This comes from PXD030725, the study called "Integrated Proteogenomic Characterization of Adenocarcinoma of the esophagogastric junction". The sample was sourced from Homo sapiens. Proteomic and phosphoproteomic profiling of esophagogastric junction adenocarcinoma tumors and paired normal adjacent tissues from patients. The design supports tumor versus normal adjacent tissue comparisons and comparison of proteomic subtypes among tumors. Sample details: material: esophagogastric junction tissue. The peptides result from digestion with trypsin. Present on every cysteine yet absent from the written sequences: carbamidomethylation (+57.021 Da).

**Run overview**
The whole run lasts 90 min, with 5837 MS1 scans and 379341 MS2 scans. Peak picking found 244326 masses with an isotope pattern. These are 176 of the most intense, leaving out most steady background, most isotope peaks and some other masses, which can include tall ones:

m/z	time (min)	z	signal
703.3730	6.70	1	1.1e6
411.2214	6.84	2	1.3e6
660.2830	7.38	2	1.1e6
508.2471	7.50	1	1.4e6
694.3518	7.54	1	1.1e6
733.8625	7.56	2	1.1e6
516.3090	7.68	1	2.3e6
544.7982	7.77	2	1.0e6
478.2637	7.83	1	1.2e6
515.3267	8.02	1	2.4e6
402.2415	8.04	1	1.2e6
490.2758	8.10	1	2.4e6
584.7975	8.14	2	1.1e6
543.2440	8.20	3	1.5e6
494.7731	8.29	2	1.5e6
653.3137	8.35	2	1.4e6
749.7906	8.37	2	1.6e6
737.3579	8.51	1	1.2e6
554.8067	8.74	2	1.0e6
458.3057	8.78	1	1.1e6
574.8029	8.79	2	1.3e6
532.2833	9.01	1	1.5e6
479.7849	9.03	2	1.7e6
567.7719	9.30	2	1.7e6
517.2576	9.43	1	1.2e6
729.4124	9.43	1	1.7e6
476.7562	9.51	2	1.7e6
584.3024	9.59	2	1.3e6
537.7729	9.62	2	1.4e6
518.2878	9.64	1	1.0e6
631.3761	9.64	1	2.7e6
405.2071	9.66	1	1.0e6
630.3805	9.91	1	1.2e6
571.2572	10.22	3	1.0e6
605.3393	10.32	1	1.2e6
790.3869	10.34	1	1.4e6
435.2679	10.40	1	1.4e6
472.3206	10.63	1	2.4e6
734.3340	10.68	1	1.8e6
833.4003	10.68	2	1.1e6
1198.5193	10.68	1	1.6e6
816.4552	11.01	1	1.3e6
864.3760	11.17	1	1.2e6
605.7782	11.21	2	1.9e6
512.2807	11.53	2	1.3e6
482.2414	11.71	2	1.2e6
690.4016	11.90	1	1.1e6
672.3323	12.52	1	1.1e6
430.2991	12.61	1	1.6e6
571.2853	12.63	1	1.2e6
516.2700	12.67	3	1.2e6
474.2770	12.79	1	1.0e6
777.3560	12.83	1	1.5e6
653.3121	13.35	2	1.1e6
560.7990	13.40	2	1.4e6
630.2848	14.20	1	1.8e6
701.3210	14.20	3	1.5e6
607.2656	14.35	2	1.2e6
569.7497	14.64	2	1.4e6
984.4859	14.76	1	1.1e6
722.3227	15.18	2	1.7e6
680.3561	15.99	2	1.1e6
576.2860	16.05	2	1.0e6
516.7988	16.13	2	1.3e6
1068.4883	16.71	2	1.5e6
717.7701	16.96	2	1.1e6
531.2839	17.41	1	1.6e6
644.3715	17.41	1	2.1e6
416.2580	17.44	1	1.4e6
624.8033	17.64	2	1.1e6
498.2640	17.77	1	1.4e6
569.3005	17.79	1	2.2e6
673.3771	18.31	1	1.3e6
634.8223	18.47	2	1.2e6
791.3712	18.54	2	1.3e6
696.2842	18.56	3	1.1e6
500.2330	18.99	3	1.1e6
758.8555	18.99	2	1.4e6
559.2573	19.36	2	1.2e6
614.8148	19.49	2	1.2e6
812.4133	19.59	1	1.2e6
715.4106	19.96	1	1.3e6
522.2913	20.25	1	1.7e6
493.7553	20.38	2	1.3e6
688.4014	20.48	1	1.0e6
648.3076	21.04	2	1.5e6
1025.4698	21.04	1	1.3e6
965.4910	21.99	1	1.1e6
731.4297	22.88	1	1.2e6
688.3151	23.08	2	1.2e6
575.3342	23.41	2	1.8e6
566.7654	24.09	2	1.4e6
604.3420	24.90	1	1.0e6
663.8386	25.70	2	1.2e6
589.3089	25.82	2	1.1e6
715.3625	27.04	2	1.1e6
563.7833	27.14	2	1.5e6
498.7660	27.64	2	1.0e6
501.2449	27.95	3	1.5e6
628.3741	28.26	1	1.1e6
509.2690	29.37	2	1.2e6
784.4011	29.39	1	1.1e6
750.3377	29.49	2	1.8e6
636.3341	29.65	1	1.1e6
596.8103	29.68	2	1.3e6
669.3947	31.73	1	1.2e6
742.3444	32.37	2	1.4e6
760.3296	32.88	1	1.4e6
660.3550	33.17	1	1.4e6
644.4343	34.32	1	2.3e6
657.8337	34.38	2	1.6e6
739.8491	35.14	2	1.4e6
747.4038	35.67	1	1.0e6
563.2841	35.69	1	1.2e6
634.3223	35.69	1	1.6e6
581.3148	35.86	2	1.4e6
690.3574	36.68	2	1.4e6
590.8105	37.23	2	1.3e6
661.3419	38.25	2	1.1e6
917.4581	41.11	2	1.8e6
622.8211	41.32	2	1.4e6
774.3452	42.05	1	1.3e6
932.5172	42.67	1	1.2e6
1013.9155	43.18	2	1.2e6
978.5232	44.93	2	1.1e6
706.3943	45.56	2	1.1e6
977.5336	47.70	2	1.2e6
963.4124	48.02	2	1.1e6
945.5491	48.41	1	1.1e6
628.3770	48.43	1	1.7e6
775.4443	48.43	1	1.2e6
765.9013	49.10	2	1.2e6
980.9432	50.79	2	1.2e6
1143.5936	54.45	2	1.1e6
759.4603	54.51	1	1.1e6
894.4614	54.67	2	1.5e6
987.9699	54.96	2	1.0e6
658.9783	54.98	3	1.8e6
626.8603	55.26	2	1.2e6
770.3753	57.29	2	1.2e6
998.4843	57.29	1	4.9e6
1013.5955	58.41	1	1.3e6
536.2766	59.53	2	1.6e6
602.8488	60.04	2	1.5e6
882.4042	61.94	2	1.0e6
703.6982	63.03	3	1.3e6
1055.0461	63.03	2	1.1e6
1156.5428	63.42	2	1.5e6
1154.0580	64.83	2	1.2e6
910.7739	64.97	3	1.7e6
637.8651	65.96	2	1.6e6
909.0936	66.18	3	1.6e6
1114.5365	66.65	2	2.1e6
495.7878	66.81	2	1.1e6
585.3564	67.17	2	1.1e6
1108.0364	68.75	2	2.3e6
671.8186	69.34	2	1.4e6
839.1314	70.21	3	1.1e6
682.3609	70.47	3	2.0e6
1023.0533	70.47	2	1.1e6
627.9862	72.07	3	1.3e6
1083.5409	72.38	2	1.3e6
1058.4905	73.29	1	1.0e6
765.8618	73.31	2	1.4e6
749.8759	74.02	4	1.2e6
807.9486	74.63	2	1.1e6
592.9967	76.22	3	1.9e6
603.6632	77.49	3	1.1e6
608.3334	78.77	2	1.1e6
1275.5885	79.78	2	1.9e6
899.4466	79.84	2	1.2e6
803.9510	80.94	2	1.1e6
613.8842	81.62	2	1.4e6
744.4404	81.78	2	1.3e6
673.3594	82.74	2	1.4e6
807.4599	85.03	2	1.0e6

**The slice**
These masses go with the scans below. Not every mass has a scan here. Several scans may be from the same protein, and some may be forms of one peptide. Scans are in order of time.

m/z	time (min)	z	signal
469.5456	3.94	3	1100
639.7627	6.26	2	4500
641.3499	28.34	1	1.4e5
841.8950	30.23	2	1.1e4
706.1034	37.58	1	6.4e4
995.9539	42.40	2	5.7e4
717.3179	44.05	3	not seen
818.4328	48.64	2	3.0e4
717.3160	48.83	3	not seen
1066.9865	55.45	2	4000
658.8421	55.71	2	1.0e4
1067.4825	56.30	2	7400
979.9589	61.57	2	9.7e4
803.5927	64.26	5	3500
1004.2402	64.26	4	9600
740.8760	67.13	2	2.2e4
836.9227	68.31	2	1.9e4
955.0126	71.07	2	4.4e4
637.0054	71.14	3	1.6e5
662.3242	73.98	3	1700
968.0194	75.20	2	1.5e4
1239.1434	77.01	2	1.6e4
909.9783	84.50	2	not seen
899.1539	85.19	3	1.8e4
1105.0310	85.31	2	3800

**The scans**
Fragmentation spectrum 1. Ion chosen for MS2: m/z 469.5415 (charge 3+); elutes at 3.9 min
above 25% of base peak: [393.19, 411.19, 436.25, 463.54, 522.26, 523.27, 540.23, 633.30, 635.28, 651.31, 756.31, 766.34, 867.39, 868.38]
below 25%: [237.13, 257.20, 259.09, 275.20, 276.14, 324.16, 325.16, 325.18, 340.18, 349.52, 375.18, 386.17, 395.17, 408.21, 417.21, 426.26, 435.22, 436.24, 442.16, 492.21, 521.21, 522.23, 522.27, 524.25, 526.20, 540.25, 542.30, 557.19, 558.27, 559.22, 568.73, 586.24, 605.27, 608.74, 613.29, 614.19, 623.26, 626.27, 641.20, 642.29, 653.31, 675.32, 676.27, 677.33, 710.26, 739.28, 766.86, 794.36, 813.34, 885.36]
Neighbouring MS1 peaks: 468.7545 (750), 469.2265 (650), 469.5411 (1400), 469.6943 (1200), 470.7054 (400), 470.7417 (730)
Possible sequences:
- HVSSETDESCKK, 0.99
From: Regulation of nuclear pre-mRNA domain-containing protein 1A (RPRD1A, Q96P16)
Peak assignments:
- 237.13: b2
- 257.20: y2-18
- 324.16: b3
- 393.19: b4-18
- 411.19: b4
- 463.54: p-18^3
- 522.23: b5-18
- 522.27: y4
- 540.25: b5
- 633.30: y5-18
- 635.28: y11^2
- 651.31: y5
- 756.31: b7
- 766.34: y6
- 867.39: y7
- 885.36: b8

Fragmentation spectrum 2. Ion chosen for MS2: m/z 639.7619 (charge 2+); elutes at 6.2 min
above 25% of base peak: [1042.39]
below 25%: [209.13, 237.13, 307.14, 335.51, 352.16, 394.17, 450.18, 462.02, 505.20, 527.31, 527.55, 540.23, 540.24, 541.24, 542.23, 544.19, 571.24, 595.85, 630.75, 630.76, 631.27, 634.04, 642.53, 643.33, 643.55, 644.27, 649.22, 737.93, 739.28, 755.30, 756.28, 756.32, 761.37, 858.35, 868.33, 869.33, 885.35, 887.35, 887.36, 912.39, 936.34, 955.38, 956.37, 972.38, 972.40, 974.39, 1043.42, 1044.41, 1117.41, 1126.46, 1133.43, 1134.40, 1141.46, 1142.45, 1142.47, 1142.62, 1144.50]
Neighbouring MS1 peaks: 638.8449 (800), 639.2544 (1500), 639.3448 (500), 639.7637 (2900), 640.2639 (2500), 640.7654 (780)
Against scan 1, this peptide measures about 128.09 Da lighter. The peaks in common include scan 1's b2, b5, b7 and b8. Shifted by that mass, divided by the ion's charge: that scan's y4 to 394.17 (y3 here), y7 to 739.28 (y6 here), y11^2 to 571.24 (y10^2 here).
Possible sequences:
- HVSSETDESCK, 0.99
From: Regulation of nuclear pre-mRNA domain-containing protein 1A (RPRD1A, Q96P16)
Peak assignments:
- 237.13: b2
- 307.14: y2
- 394.17: y3
- 540.24: b5
- 571.24: y10^2
- 630.76: p-18^2
- 631.27: p-18^2 iso1
- 739.28: y6
- 756.32: b7
- 868.33: y7
- 885.35: b8
- 955.38: y8
- 972.40: b9
- 1042.39: y9
- 1141.46: y10

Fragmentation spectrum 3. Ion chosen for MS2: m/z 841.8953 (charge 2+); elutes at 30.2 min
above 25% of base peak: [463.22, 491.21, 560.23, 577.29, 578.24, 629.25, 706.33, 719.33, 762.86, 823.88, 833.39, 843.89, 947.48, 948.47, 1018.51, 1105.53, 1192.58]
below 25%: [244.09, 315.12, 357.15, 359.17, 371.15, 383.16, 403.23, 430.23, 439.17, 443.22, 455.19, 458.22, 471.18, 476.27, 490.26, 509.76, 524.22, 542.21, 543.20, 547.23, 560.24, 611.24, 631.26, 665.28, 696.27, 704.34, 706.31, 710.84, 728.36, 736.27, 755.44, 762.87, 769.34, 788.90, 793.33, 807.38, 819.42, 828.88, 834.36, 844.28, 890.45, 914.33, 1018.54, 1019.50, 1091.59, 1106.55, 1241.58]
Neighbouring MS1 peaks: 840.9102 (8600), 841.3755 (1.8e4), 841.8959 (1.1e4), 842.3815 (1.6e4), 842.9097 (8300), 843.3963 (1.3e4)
Possible sequences:
- ASSSSASSAGALESSLDR, 0.99
From: Regulation of nuclear pre-mRNA domain-containing protein 2 (RPRD2, Q5VT52)
Peak assignments:
- 403.23: y3
- 490.26: y4
- 491.21: b6
- 509.76: y10^2
- 560.23: b7-18
- 577.29: y5
- 578.24: b7
- 665.28: b8
- 706.33: y6
- 710.84: y15-17^2
- 719.33: y15^2
- 762.86: y16^2
- 793.33: b10
- 819.42: y7
- 833.39: p-17^2
- 890.45: y8
- 947.48: y9
- 1018.51: y10
- 1105.53: y11
- 1192.58: y12

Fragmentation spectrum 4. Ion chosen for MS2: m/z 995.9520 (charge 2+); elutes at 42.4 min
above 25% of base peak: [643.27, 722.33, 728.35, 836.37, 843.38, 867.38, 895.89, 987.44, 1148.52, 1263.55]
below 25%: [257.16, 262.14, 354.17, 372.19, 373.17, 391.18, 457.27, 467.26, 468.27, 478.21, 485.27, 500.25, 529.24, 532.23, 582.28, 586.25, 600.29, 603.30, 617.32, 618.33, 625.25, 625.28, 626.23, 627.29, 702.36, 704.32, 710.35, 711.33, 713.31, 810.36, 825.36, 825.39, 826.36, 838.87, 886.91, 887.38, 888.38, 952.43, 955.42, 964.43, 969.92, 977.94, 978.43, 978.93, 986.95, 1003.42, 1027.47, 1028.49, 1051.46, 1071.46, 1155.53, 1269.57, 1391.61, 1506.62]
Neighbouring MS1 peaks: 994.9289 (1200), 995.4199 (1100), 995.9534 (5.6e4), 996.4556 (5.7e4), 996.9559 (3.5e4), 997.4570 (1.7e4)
Possible sequences:
- SIGGGIDQDPSQNPFSEDK, 0.99
From: Tax1-binding protein 3 (TAX1BP3, O14907)
Peak assignments:
- 262.14: y2
- 354.17: b5-18
- 372.19: b5
- 373.17: y3-18
- 391.18: y3
- 457.27: a6
- 467.26: b6-18
- 478.21: y4
- 485.27: b6
- 582.28: b7-18
- 600.29: b7
- 625.28: y5
- 704.32: y6-18
- 710.35: b8-18
- 711.33: b8-17
- 722.33: y6
- 728.35: b8
- 810.36: y14^2
- 826.36: b9-17
- 836.37: y7
- 838.87: y15^2
- 843.38: b9
- 867.38: y16^2
- 887.38: y17-17^2
- 895.89: y17^2
- 952.43: y18^2
- 964.43: y8
- 986.95: p-18^2
- 987.44: p-17^2
- 1027.47: b11
- 1051.46: y9
- 1148.52: y10
- 1155.53: b12
- 1263.55: y11
- 1269.57: b13
- 1391.61: y12
- 1506.62: y13

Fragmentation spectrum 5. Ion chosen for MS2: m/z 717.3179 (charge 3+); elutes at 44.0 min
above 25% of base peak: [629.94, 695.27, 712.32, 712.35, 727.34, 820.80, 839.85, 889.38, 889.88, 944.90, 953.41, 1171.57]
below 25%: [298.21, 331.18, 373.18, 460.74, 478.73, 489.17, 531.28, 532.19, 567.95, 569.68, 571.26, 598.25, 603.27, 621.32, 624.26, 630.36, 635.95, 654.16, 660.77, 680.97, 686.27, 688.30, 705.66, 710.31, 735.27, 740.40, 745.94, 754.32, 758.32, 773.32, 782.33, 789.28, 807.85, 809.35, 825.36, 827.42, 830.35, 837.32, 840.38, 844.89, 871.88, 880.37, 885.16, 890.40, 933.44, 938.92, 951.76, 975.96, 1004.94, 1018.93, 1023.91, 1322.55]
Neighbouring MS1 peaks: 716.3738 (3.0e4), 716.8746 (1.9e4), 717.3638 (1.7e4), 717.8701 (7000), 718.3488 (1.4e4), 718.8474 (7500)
Possible sequences:
- IMQVN[+0.9840]GWDMTM[+15.9949]VTHDQAR, 0.45
- IMQVN[+0.9840]GWDM[+15.9949]TMVTHDQAR, 0.40
From: Tax1-binding protein 3 (TAX1BP3, O14907)
Peak assignments (best match):
- 373.18: b3
- 603.27: y10^2
- 660.77: y11^2
- 710.31: y6-17
- 727.34: y6
- 773.32: y13-18^2
- 782.33: y13^2
- 839.85: y14^2
- 880.37: b15-17^2
- 889.38: y15^2
- 889.88: y15^2 iso1
- 944.90: y16-17^2
- 953.41: y16^2
- 1018.93: y17^2

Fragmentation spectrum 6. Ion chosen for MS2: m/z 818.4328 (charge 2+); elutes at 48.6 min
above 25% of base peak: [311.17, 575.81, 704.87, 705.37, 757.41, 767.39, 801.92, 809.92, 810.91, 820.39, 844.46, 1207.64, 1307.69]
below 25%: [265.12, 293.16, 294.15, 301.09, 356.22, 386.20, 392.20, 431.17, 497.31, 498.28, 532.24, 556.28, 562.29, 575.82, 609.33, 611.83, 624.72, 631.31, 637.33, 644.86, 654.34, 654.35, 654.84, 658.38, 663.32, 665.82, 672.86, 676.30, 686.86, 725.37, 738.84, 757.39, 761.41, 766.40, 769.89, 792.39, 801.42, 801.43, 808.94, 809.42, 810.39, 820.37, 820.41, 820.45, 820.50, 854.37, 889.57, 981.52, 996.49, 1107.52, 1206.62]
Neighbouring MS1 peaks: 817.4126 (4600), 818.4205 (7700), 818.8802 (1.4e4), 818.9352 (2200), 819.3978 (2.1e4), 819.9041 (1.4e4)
Possible sequences: unknown

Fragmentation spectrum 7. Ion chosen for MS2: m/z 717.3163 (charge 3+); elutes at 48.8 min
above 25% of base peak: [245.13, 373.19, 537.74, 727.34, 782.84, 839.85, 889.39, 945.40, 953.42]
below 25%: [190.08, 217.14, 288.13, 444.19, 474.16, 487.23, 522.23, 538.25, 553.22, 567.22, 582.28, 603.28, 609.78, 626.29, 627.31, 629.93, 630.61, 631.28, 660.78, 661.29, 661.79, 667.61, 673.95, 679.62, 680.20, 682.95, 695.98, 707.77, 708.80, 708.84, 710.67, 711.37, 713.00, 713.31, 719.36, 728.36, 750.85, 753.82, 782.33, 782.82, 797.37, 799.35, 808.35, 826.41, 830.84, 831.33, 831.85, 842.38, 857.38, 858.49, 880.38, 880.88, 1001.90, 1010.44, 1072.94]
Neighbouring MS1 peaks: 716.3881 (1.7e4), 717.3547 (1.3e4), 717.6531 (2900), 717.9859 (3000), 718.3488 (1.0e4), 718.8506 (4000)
Possible sequences:
- IMQVN[+0.9840]GWDMTM[+15.9949]VTHDQAR, 0.80
- IMQVN[+0.9840]GWDM[+15.9949]TMVTHDQAR, 0.15
From: Tax1-binding protein 3 (TAX1BP3, O14907)
Peak assignments (best match):
- 217.14: a2
- 245.13: b2
- 373.19: b3
- 474.16: N[+0.9840]GWD internal
- 487.23: y8^2
- 537.74: y9^2
- 603.28: y10^2
- 626.29: y5
- 660.78: y11^2
- 661.29: y11^2 iso1
- 661.79: y11^2 iso2
- 679.62: y17^3
- 695.98: p-64^3
- 727.34: y6
- 753.82: y12^2
- 782.33: y13^2
- 826.41: y7
- 830.84: y14-18^2
- 831.33: y14-17^2
- 839.85: y14^2
- 857.38: y15-64^2
- 880.38: y15-18^2
- 880.88: y15-17^2
- 889.39: y15^2
- 945.40: b8
- 953.42: y16^2
- 1010.44: y17-17^2

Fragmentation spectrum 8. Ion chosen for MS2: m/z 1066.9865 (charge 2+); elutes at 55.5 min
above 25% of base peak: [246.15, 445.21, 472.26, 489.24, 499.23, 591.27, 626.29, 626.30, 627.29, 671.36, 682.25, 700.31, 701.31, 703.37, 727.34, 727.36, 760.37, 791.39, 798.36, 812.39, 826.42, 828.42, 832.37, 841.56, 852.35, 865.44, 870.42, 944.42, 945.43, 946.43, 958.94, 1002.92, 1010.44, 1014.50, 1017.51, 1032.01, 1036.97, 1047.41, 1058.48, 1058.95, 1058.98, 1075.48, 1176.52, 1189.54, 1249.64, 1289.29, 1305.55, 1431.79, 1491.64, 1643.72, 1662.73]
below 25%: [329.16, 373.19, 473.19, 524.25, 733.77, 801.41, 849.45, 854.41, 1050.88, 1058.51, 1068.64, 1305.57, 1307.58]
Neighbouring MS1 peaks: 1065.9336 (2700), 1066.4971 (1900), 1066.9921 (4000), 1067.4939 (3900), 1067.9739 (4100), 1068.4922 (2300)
Possible sequences:
- IMQVNGWDMTMVTHDQAR, 0.99
From: Tax1-binding protein 3 (TAX1BP3, O14907)
Peak assignments:
- 246.15: y2
- 373.19: b3
- 472.26: b4
- 489.24: y4
- 626.30: y5
- 727.36: y6
- 812.39: b7-17
- 826.42: y7
- 944.42: b8
- 1010.44: y17^2
- 1058.48: p-17^2
- 1058.51: y9
- 1058.98: p-17^2 iso1
- 1075.48: b9
- 1176.52: b10
- 1189.54: y10
- 1307.58: b11
- 1643.72: y14-18

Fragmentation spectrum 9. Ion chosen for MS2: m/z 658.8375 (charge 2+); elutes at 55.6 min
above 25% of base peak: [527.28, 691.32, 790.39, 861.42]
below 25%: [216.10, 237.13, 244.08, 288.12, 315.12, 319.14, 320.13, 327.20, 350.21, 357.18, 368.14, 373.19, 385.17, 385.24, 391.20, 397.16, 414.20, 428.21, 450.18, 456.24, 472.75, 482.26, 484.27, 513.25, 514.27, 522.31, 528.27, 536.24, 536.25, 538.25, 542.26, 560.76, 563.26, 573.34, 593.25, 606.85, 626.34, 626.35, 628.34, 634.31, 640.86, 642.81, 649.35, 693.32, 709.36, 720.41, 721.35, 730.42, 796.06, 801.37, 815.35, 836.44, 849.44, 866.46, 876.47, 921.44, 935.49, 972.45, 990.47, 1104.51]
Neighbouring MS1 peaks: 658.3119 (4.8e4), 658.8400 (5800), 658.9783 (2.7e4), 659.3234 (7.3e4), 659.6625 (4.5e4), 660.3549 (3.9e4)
Possible sequences:
- VLNEAVGALMYH, 0.99
From: C-terminal-binding protein 1 (CTBP1, Q13363)
Peak assignments:
- 319.14: y2
- 327.20: b3
- 357.18: LNE internal
- 373.19: GALM internal
- 414.20: NEAV internal
- 428.21: LNEA internal
- 450.18: y3
- 456.24: b4
- 527.28: b5
- 563.26: y4
- 626.35: b6
- 691.32: y6
- 790.39: y7
- 861.42: y8
- 990.47: y9
- 1104.51: y10

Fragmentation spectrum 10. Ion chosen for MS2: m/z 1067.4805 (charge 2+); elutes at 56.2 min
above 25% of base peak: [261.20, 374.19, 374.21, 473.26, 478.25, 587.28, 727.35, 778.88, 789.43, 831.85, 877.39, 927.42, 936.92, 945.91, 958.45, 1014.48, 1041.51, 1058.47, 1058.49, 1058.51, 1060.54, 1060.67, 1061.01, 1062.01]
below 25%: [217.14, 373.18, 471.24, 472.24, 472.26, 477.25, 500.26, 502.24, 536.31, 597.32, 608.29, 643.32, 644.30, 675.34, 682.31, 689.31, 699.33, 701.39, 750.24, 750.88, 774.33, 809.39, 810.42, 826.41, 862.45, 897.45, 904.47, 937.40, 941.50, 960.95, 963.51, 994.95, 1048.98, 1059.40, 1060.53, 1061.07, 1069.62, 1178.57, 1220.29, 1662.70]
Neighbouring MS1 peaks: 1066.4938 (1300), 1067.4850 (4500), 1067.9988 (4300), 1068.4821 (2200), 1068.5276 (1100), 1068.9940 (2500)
Possible sequences:
- IMQVN[+0.9840]GWDMTMVTHDQAR, 0.40
From: Tax1-binding protein 3 (TAX1BP3, O14907), if the peptide is right
Peak assignments:
- 217.14: a2
- 373.18: b3
- 374.21: y3
- 472.26: b4
- 587.28: b5
- 608.29: y5-18
- 644.30: b6
- 727.35: y6
- 774.33: y13^2
- 809.39: y7-17
- 826.41: y7
- 831.85: y14^2
- 936.92: y16-17^2
- 1058.47: p-18^2
- 1058.51: y9
- 1059.40: b9-17
- 1662.70: y14

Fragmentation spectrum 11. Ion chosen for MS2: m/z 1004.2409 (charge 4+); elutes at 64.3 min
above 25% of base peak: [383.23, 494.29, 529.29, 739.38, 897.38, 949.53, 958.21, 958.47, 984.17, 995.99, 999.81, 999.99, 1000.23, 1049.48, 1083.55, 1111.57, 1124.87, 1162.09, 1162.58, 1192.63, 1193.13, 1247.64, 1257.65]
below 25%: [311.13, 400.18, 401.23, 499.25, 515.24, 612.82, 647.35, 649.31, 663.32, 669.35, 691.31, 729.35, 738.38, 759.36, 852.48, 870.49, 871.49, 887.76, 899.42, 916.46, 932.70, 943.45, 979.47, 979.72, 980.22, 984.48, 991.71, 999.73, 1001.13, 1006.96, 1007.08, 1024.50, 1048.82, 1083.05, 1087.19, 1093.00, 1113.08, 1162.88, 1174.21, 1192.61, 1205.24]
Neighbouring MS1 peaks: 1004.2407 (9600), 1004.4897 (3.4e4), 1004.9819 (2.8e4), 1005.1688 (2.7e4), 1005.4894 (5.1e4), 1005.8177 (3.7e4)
Possible sequences:
- VSTLQDLLFHSDCVTLHCGLNEHNHHLINDFTVK, 0.90
From: C-terminal-binding protein 1 (CTBP1, Q13363)
Peak assignments:
- 383.23: b4-18
- 494.29: y4
- 529.29: b5
- 612.82: b11-17^2
- 669.35: y11^2
- 739.38: b7-18
- 852.48: b8-18
- 870.49: b8
- 871.49: b8 iso1
- 949.53: y8
- 979.47: y33^4
- 979.72: y33^4 iso1
- 999.73: p-18^4
- 999.81: y25^3
- 999.99: p-17^4
- 1000.23: p-17^4 iso1
- 1024.50: y17^2
- 1048.82: y26^3
- 1093.00: y18^2
- 1174.21: b30^3
- 1205.24: y30^3

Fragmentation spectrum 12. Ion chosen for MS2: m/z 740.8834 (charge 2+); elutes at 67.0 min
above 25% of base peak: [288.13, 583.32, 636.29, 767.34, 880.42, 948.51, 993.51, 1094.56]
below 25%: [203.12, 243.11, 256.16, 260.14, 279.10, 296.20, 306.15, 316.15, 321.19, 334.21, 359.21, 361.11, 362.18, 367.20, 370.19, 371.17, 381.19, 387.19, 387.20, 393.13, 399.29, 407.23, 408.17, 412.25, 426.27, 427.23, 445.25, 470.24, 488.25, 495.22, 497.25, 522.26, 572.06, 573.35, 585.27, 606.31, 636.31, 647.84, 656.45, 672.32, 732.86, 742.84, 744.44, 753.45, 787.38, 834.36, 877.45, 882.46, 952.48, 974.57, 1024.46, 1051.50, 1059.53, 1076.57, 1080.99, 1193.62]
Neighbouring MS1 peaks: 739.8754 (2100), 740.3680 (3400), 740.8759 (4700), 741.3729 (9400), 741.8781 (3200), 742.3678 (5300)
Possible sequences:
- VGMVTIIMNDYPK, 0.99
From: Signal peptidase complex catalytic subunit SEC11C (SEC11C, Q9BY50)
Peak assignments:
- 260.14: a3
- 279.10: DY internal
- 361.11: MND internal
- 387.20: b4
- 407.23: y3
- 445.25: MVTI internal
- 470.24: b5-18
- 488.25: b5
- 497.25: y8^2
- 522.26: y4
- 583.32: b6-18
- 636.29: y5
- 767.34: y6
- 880.42: y7
- 993.51: y8
- 1094.56: y9
- 1193.62: y10

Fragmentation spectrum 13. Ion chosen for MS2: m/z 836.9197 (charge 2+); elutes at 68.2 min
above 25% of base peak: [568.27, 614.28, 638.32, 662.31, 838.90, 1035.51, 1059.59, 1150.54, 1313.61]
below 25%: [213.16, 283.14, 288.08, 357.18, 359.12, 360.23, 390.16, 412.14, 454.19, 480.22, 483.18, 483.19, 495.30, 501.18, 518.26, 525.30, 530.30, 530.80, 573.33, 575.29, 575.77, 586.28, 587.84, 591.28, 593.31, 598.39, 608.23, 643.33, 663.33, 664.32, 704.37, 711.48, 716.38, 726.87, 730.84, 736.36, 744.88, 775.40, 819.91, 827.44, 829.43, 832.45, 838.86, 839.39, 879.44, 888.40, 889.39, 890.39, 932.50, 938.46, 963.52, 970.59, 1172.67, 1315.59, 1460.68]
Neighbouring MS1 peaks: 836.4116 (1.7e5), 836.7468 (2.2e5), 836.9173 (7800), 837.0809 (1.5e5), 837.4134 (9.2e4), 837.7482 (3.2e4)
Possible sequences:
- VLFYDPYLSDGVER, 0.99
From: C-terminal-binding protein 1 (CTBP1, Q13363)
Peak assignments:
- 213.16: b2
- 360.23: b3
- 518.26: y9^2
- 575.77: y10^2
- 638.32: b5
- 662.31: y6
- 730.84: y12^2
- 775.40: y7
- 938.46: y8
- 1035.51: y9
- 1150.54: y10
- 1313.61: y11
- 1460.68: y12

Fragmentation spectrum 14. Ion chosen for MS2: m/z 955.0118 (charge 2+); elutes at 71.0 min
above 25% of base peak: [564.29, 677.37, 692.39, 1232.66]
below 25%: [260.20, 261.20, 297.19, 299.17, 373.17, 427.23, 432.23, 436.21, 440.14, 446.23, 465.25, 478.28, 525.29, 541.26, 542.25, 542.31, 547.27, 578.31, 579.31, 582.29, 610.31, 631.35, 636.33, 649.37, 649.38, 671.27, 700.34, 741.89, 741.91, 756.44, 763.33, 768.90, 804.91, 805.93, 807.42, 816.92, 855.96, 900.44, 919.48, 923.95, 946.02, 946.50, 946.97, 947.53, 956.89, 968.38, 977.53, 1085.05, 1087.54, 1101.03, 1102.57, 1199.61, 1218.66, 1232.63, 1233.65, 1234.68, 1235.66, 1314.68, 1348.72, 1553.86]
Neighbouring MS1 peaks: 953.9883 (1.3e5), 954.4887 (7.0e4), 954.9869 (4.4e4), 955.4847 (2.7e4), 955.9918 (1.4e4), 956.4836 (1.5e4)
Possible sequences:
- AGAVGAHLPASGLDIFGDLK, 0.99
From: Signal peptidase complex catalytic subunit SEC11C (SEC11C, Q9BY50)
Peak assignments:
- 260.20: y2
- 299.17: b4
- 373.17: SGLD internal
- 427.23: b6
- 541.26: PASGLD internal
- 564.29: b7
- 579.31: y5
- 677.37: b8
- 692.39: y6
- 741.91: y14^2
- 768.90: y15-17^2
- 805.93: y16^2
- 807.42: y7
- 919.48: y19^2
- 946.02: p-18^2
- 946.50: p-17^2
- 977.53: y9
- 1199.61: b14-18
- 1232.66: y12

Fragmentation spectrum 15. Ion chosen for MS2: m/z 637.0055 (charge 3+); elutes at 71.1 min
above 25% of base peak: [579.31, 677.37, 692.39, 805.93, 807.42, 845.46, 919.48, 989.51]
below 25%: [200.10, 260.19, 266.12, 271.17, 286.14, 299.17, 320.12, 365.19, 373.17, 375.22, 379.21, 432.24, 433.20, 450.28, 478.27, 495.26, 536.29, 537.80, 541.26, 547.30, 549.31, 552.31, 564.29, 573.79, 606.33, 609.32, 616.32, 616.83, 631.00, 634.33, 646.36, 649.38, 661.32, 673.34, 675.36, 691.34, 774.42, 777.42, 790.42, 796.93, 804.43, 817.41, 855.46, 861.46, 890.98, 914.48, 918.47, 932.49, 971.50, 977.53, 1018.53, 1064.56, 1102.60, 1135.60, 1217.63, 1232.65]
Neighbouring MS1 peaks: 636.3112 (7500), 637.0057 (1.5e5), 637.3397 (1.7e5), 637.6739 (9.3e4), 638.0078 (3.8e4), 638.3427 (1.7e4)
The same neutral mass as scan 14, in a different charge state and at about the same time. Recurring here: scan 14's y2, y5, y6, y7, y9, y12, y16^2 and y19^2.
Possible sequences:
- AGAVGAHLPASGLDIFGDLK, 0.99
From: Signal peptidase complex catalytic subunit SEC11C (SEC11C, Q9BY50)
Peak assignments:
- 200.10: b3
- 260.19: y2
- 266.12: GAH internal
- 271.17: a4
- 286.14: GLD internal
- 299.17: b4
- 320.12: FGD internal
- 365.19: VGAH internal
- 373.17: SGLD internal
- 375.22: y3
- 379.21: GAHL internal
- 432.24: y4
- 433.20: DIFG internal
- 495.26: b12^2
- 536.29: a7
- 541.26: PASGLD internal
- 564.29: b7
- 579.31: y5
- 609.32: b14^2
- 616.83: y12^2
- 631.00: p-18^3
- 649.38: a8
- 677.37: b8
- 692.39: y6
- 774.42: b9
- 777.42: y15^2
- 796.93: y16-18^2
- 805.93: y16^2
- 807.42: y7
- 845.46: b10
- 855.46: y17^2
- 890.98: y18^2
- 914.48: b11-18
- 919.48: y19^2
- 932.49: b11
- 971.50: b12-18
- 977.53: y9
- 989.51: b12
- 1064.56: y10
- 1102.60: b13
- 1135.60: y11
- 1217.63: b14
- 1232.65: y12

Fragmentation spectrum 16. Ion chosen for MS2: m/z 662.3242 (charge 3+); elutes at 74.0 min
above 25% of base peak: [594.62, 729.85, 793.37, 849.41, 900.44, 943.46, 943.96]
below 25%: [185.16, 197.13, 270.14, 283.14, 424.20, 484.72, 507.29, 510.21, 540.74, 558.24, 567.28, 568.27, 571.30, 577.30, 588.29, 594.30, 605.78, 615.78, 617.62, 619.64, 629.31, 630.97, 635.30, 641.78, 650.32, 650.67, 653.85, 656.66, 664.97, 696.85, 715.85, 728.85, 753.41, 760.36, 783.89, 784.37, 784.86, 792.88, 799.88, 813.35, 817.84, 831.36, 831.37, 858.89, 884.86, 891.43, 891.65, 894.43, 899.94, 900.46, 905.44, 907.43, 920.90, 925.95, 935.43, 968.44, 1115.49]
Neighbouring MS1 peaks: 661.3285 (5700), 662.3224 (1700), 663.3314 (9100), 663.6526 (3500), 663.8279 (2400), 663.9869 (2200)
Possible sequences:
- VSTLQDLLFHSDCVTLH, 0.99
From: C-terminal-binding protein 1 (CTBP1, Q13363)
Peak assignments:
- 484.72: y8^2
- 558.24: y9^2
- 605.78: y10-18^2
- 629.31: y5
- 656.66: p-17^3
- 728.85: y12^2
- 784.37: y13-17^2
- 792.88: y13^2
- 799.88: b14-17^2
- 813.35: y7-18
- 831.37: y7
- 849.41: y14^2
- 891.43: y15-17^2
- 899.94: y15^2
- 943.46: y16^2
- 943.96: y16^2 iso1
- 968.44: y8
- 1115.49: y9

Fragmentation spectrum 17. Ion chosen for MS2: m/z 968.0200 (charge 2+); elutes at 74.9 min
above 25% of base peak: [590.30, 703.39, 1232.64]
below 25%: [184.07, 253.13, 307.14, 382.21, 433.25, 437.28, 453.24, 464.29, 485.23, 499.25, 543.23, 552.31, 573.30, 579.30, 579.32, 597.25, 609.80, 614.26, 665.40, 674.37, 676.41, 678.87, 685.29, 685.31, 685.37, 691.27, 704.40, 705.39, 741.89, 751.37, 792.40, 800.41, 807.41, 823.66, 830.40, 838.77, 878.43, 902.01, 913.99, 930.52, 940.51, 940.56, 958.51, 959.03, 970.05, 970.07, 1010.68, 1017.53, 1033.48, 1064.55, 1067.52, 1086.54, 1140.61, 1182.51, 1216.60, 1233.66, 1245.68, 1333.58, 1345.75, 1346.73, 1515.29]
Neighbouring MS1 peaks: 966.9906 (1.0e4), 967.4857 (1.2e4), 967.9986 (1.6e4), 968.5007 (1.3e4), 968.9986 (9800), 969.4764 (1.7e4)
Possible sequences:
- [+26.0157]-AGAVGAHLPASGLDIFGDLK, 0.35
From: Signal peptidase complex catalytic subunit SEC11C (SEC11C, Q9BY50), if the peptide is right
Peak assignments:
- 382.21: b5
- 453.24: b6
- 499.25: b12-18^2
- 579.32: y5
- 590.30: b7
- 678.87: b15^2
- 685.37: b8-18
- 703.39: b8
- 741.89: y14^2
- 807.41: y7
- 940.51: b11-18
- 958.51: b11
- 959.03: p-18^2
- 1064.55: y10
- 1232.64: y12
- 1345.75: y13

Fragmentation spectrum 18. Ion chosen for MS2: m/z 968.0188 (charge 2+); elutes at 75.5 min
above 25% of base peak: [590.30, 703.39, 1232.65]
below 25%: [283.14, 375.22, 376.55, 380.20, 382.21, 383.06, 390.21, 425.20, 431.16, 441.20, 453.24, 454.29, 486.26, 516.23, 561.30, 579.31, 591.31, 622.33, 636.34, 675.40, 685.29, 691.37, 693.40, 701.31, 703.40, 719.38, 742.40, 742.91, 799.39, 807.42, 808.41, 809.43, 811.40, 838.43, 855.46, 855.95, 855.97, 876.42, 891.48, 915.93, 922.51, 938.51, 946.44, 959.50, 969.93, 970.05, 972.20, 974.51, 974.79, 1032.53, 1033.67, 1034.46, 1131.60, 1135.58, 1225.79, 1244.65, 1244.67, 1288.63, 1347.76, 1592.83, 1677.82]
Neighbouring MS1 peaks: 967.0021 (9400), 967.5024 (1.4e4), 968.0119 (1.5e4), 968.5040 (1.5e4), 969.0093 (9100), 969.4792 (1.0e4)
Compared with scan 14, the neutral mass is about 26.01 Da heavier. The peaks in common include scan 14's y5, y7 and y12. Shifted by that mass: that scan's b6 to 453.24, b7 to 590.30, b8 to 703.39.
Possible sequences:
- [+26.0157]-AGAVGAHLPASGLDIFGDLK, 0.85
From: Signal peptidase complex catalytic subunit SEC11C (SEC11C, Q9BY50)
Peak assignments:
- 375.22: y3
- 382.21: b5
- 453.24: b6
- 561.30: y5-18
- 579.31: y5
- 590.30: b7
- 622.33: b14^2
- 703.39: b8
- 807.42: y7
- 838.43: b18^2
- 855.46: y17^2
- 959.50: p-17^2
- 1135.58: y11
- 1232.65: y12
- 1592.83: y16-18

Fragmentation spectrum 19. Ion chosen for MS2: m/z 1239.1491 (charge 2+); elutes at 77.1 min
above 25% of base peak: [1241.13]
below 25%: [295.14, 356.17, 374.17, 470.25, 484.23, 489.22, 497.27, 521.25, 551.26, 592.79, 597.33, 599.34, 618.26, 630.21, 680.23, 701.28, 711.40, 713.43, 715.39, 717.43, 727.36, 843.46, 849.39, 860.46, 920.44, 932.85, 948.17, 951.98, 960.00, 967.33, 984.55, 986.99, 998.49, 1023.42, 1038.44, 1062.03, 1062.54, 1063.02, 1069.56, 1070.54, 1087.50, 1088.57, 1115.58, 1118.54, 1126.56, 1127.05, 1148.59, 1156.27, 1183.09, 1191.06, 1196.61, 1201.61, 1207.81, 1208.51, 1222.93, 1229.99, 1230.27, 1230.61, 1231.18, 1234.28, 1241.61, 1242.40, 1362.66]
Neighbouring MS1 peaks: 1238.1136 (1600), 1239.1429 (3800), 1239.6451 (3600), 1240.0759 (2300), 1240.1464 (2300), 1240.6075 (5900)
Possible sequences:
- IIQN[+0.9840]GAIFQETLSGAESTSLVAAR, 0.55
From: Ephrin type-B receptor 2 (EPHB2, P29323), if the peptide is right
Peak assignments:
- 470.25: b4
- 711.40: b7
- 717.43: y7
- 1062.03: y21^2
- 1062.54: y21^2 iso1
- 1115.58: b10
- 1148.59: y12
- 1230.61: p-17^2

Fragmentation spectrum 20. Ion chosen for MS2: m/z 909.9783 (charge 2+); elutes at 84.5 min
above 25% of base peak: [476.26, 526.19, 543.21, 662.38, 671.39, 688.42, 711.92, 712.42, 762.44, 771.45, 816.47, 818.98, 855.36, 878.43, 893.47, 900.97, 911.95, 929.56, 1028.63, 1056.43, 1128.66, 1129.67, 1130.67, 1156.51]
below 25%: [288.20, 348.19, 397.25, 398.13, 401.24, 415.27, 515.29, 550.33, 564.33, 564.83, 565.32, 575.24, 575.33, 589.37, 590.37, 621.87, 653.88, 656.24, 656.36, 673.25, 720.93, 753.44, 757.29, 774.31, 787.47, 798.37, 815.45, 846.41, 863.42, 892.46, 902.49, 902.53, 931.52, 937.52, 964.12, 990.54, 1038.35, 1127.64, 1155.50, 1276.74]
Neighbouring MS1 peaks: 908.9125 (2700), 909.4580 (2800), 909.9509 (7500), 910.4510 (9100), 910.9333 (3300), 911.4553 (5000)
Possible sequences:
- QNDGQFTVIQLVGMLR, 0.99
From: Ephrin type-B receptor 2 (EPHB2, P29323) (or a close relative)
Peak assignments:
- 288.20: y2
- 398.13: b4-17
- 476.26: y4
- 526.19: b5-17
- 543.21: b5
- 575.33: y5
- 671.39: y6-17
- 673.25: b6-17
- 688.42: y6
- 816.47: y7
- 900.97: p-18^2
- 929.56: y8
- 1028.63: y9
- 1129.67: y10
- 1130.67: y10 iso1
- 1276.74: y11

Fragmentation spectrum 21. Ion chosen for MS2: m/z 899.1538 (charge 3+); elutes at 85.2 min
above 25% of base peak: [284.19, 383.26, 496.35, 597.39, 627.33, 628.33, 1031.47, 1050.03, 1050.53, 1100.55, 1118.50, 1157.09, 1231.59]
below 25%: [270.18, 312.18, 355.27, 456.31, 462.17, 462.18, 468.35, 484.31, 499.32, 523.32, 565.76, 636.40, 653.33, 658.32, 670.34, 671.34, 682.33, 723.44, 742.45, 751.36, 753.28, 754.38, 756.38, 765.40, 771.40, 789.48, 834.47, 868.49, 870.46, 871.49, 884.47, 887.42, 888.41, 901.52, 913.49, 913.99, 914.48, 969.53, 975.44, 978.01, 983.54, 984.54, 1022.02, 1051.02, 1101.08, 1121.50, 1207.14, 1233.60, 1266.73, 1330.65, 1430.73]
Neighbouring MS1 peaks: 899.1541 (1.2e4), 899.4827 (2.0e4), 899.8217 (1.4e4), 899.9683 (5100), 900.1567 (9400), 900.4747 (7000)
Possible sequences:
- GLIVLTGSESPIVVVLSGSMEPAFHR, 0.99
From: Signal peptidase complex catalytic subunit SEC11C (SEC11C, Q9BY50)
Peak assignments:
- 284.19: b3
- 312.18: y2
- 383.26: b4
- 468.35: a5
- 496.35: b5
- 597.39: b6
- 627.33: y5
- 723.44: b8-18
- 756.38: y6
- 887.42: y7
- 913.49: y17^2
- 913.99: y17^2 iso1
- 978.01: y18^2
- 1031.47: y9
- 1050.03: y20^2
- 1050.53: y20^2 iso1
- 1100.55: y21^2
- 1118.50: y10
- 1157.09: y22^2
- 1231.59: y11
- 1266.73: b13
- 1330.65: y12

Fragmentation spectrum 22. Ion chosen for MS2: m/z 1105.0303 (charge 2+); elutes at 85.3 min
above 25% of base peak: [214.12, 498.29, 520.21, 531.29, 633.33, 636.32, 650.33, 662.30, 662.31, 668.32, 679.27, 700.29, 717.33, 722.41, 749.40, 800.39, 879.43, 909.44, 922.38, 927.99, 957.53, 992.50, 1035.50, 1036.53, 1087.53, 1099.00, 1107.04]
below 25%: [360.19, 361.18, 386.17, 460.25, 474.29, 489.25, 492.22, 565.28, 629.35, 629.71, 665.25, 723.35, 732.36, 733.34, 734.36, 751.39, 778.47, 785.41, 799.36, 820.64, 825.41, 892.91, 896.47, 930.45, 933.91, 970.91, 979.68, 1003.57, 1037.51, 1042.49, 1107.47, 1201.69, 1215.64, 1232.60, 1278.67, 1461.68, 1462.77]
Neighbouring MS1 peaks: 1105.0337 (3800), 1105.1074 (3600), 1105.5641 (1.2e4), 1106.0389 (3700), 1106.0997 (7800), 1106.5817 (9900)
Against scan 13, this peptide measures about 536.22 Da heavier. Shared peaks include scan 13's y6 and y9. Moved by the same mass: scan 13's b2 to 749.40 (b7 here), b3 to 896.47 (b8 here).
Possible sequences:
- AFGFNVLFYDPYLSDGVER, 0.90
From: C-terminal-binding protein 1 (CTBP1, Q13363)
Peak assignments:
- 460.25: y4
- 636.32: b6
- 662.31: y6
- 732.36: b7-17
- 749.40: b7
- 879.43: b8-17
- 896.47: b8
- 1035.50: y9
- 1042.49: b9-17

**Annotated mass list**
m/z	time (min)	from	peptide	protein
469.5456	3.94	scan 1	HVSSETDESCKK	RPRD1A
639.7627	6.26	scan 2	HVSSETDESCK	RPRD1A
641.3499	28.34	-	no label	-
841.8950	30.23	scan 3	ASSSSASSAGALESSLDR	RPRD2
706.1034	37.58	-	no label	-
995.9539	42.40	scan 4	SIGGGIDQDPSQNPFSEDK	TAX1BP3
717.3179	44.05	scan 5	IMQVN[+0.9840]GWDMTM[+15.9949]VTHDQAR (site uncertain)	TAX1BP3
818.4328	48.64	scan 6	no label	-
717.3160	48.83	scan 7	IMQVN[+0.9840]GWDMTM[+15.9949]VTHDQAR (site uncertain)	TAX1BP3
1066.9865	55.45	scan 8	IMQVNGWDMTMVTHDQAR	TAX1BP3
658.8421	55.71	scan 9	VLNEAVGALMYH	CTBP1
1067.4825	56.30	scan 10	IMQVN[+0.9840]GWDMTMVTHDQAR (only a guess)	TAX1BP3, if the peptide is right
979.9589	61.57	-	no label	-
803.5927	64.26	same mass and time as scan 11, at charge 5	VSTLQDLLFHSDCVTLHCGLNEHNHHLINDFTVK	CTBP1
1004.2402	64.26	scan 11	VSTLQDLLFHSDCVTLHCGLNEHNHHLINDFTVK	CTBP1
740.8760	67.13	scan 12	VGMVTIIMNDYPK	SEC11C
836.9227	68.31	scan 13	VLFYDPYLSDGVER	CTBP1
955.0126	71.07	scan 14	AGAVGAHLPASGLDIFGDLK	SEC11C
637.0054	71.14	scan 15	AGAVGAHLPASGLDIFGDLK	SEC11C
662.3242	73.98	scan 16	VSTLQDLLFHSDCVTLH	CTBP1
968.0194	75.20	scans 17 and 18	[+26.0157]-AGAVGAHLPASGLDIFGDLK	SEC11C
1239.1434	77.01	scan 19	IIQN[+0.9840]GAIFQETLSGAESTSLVAAR (uncertain)	EPHB2, if the peptide is right
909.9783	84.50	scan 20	QNDGQFTVIQLVGMLR	EPHB2 (or a close relative)
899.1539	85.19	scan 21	GLIVLTGSESPIVVVLSGSMEPAFHR	SEC11C
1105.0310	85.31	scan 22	AFGFNVLFYDPYLSDGVER	CTBP1

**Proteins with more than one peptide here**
- Scans 1 and 2: 2 peptides of Regulation of nuclear pre-mRNA domain-containing protein 1A (RPRD1A, Q96P16). These scans cover residues 91-102 of its 312 residues.
- Scans 4, 5, 7 and 8: 2 peptides of Tax1-binding protein 3 (TAX1BP3, O14907). These scans cover residues 32-50 and 77-94 of its 124 residues. Scan 10 may belong here too.
- Scans 9, 11, 13, 16 and 22: 5 peptides of C-terminal-binding protein 1 (CTBP1, Q13363). These scans cover residues 66-77, 195-213 and 220-253 of its 440 residues.
- Scans 12, 14, 15, 18 and 21: 3 peptides of Signal peptidase complex catalytic subunit SEC11C (SEC11C, Q9BY50). These scans cover residues 4-23, 50-75 and 161-173 of its 192 residues. Scan 17 may belong here too.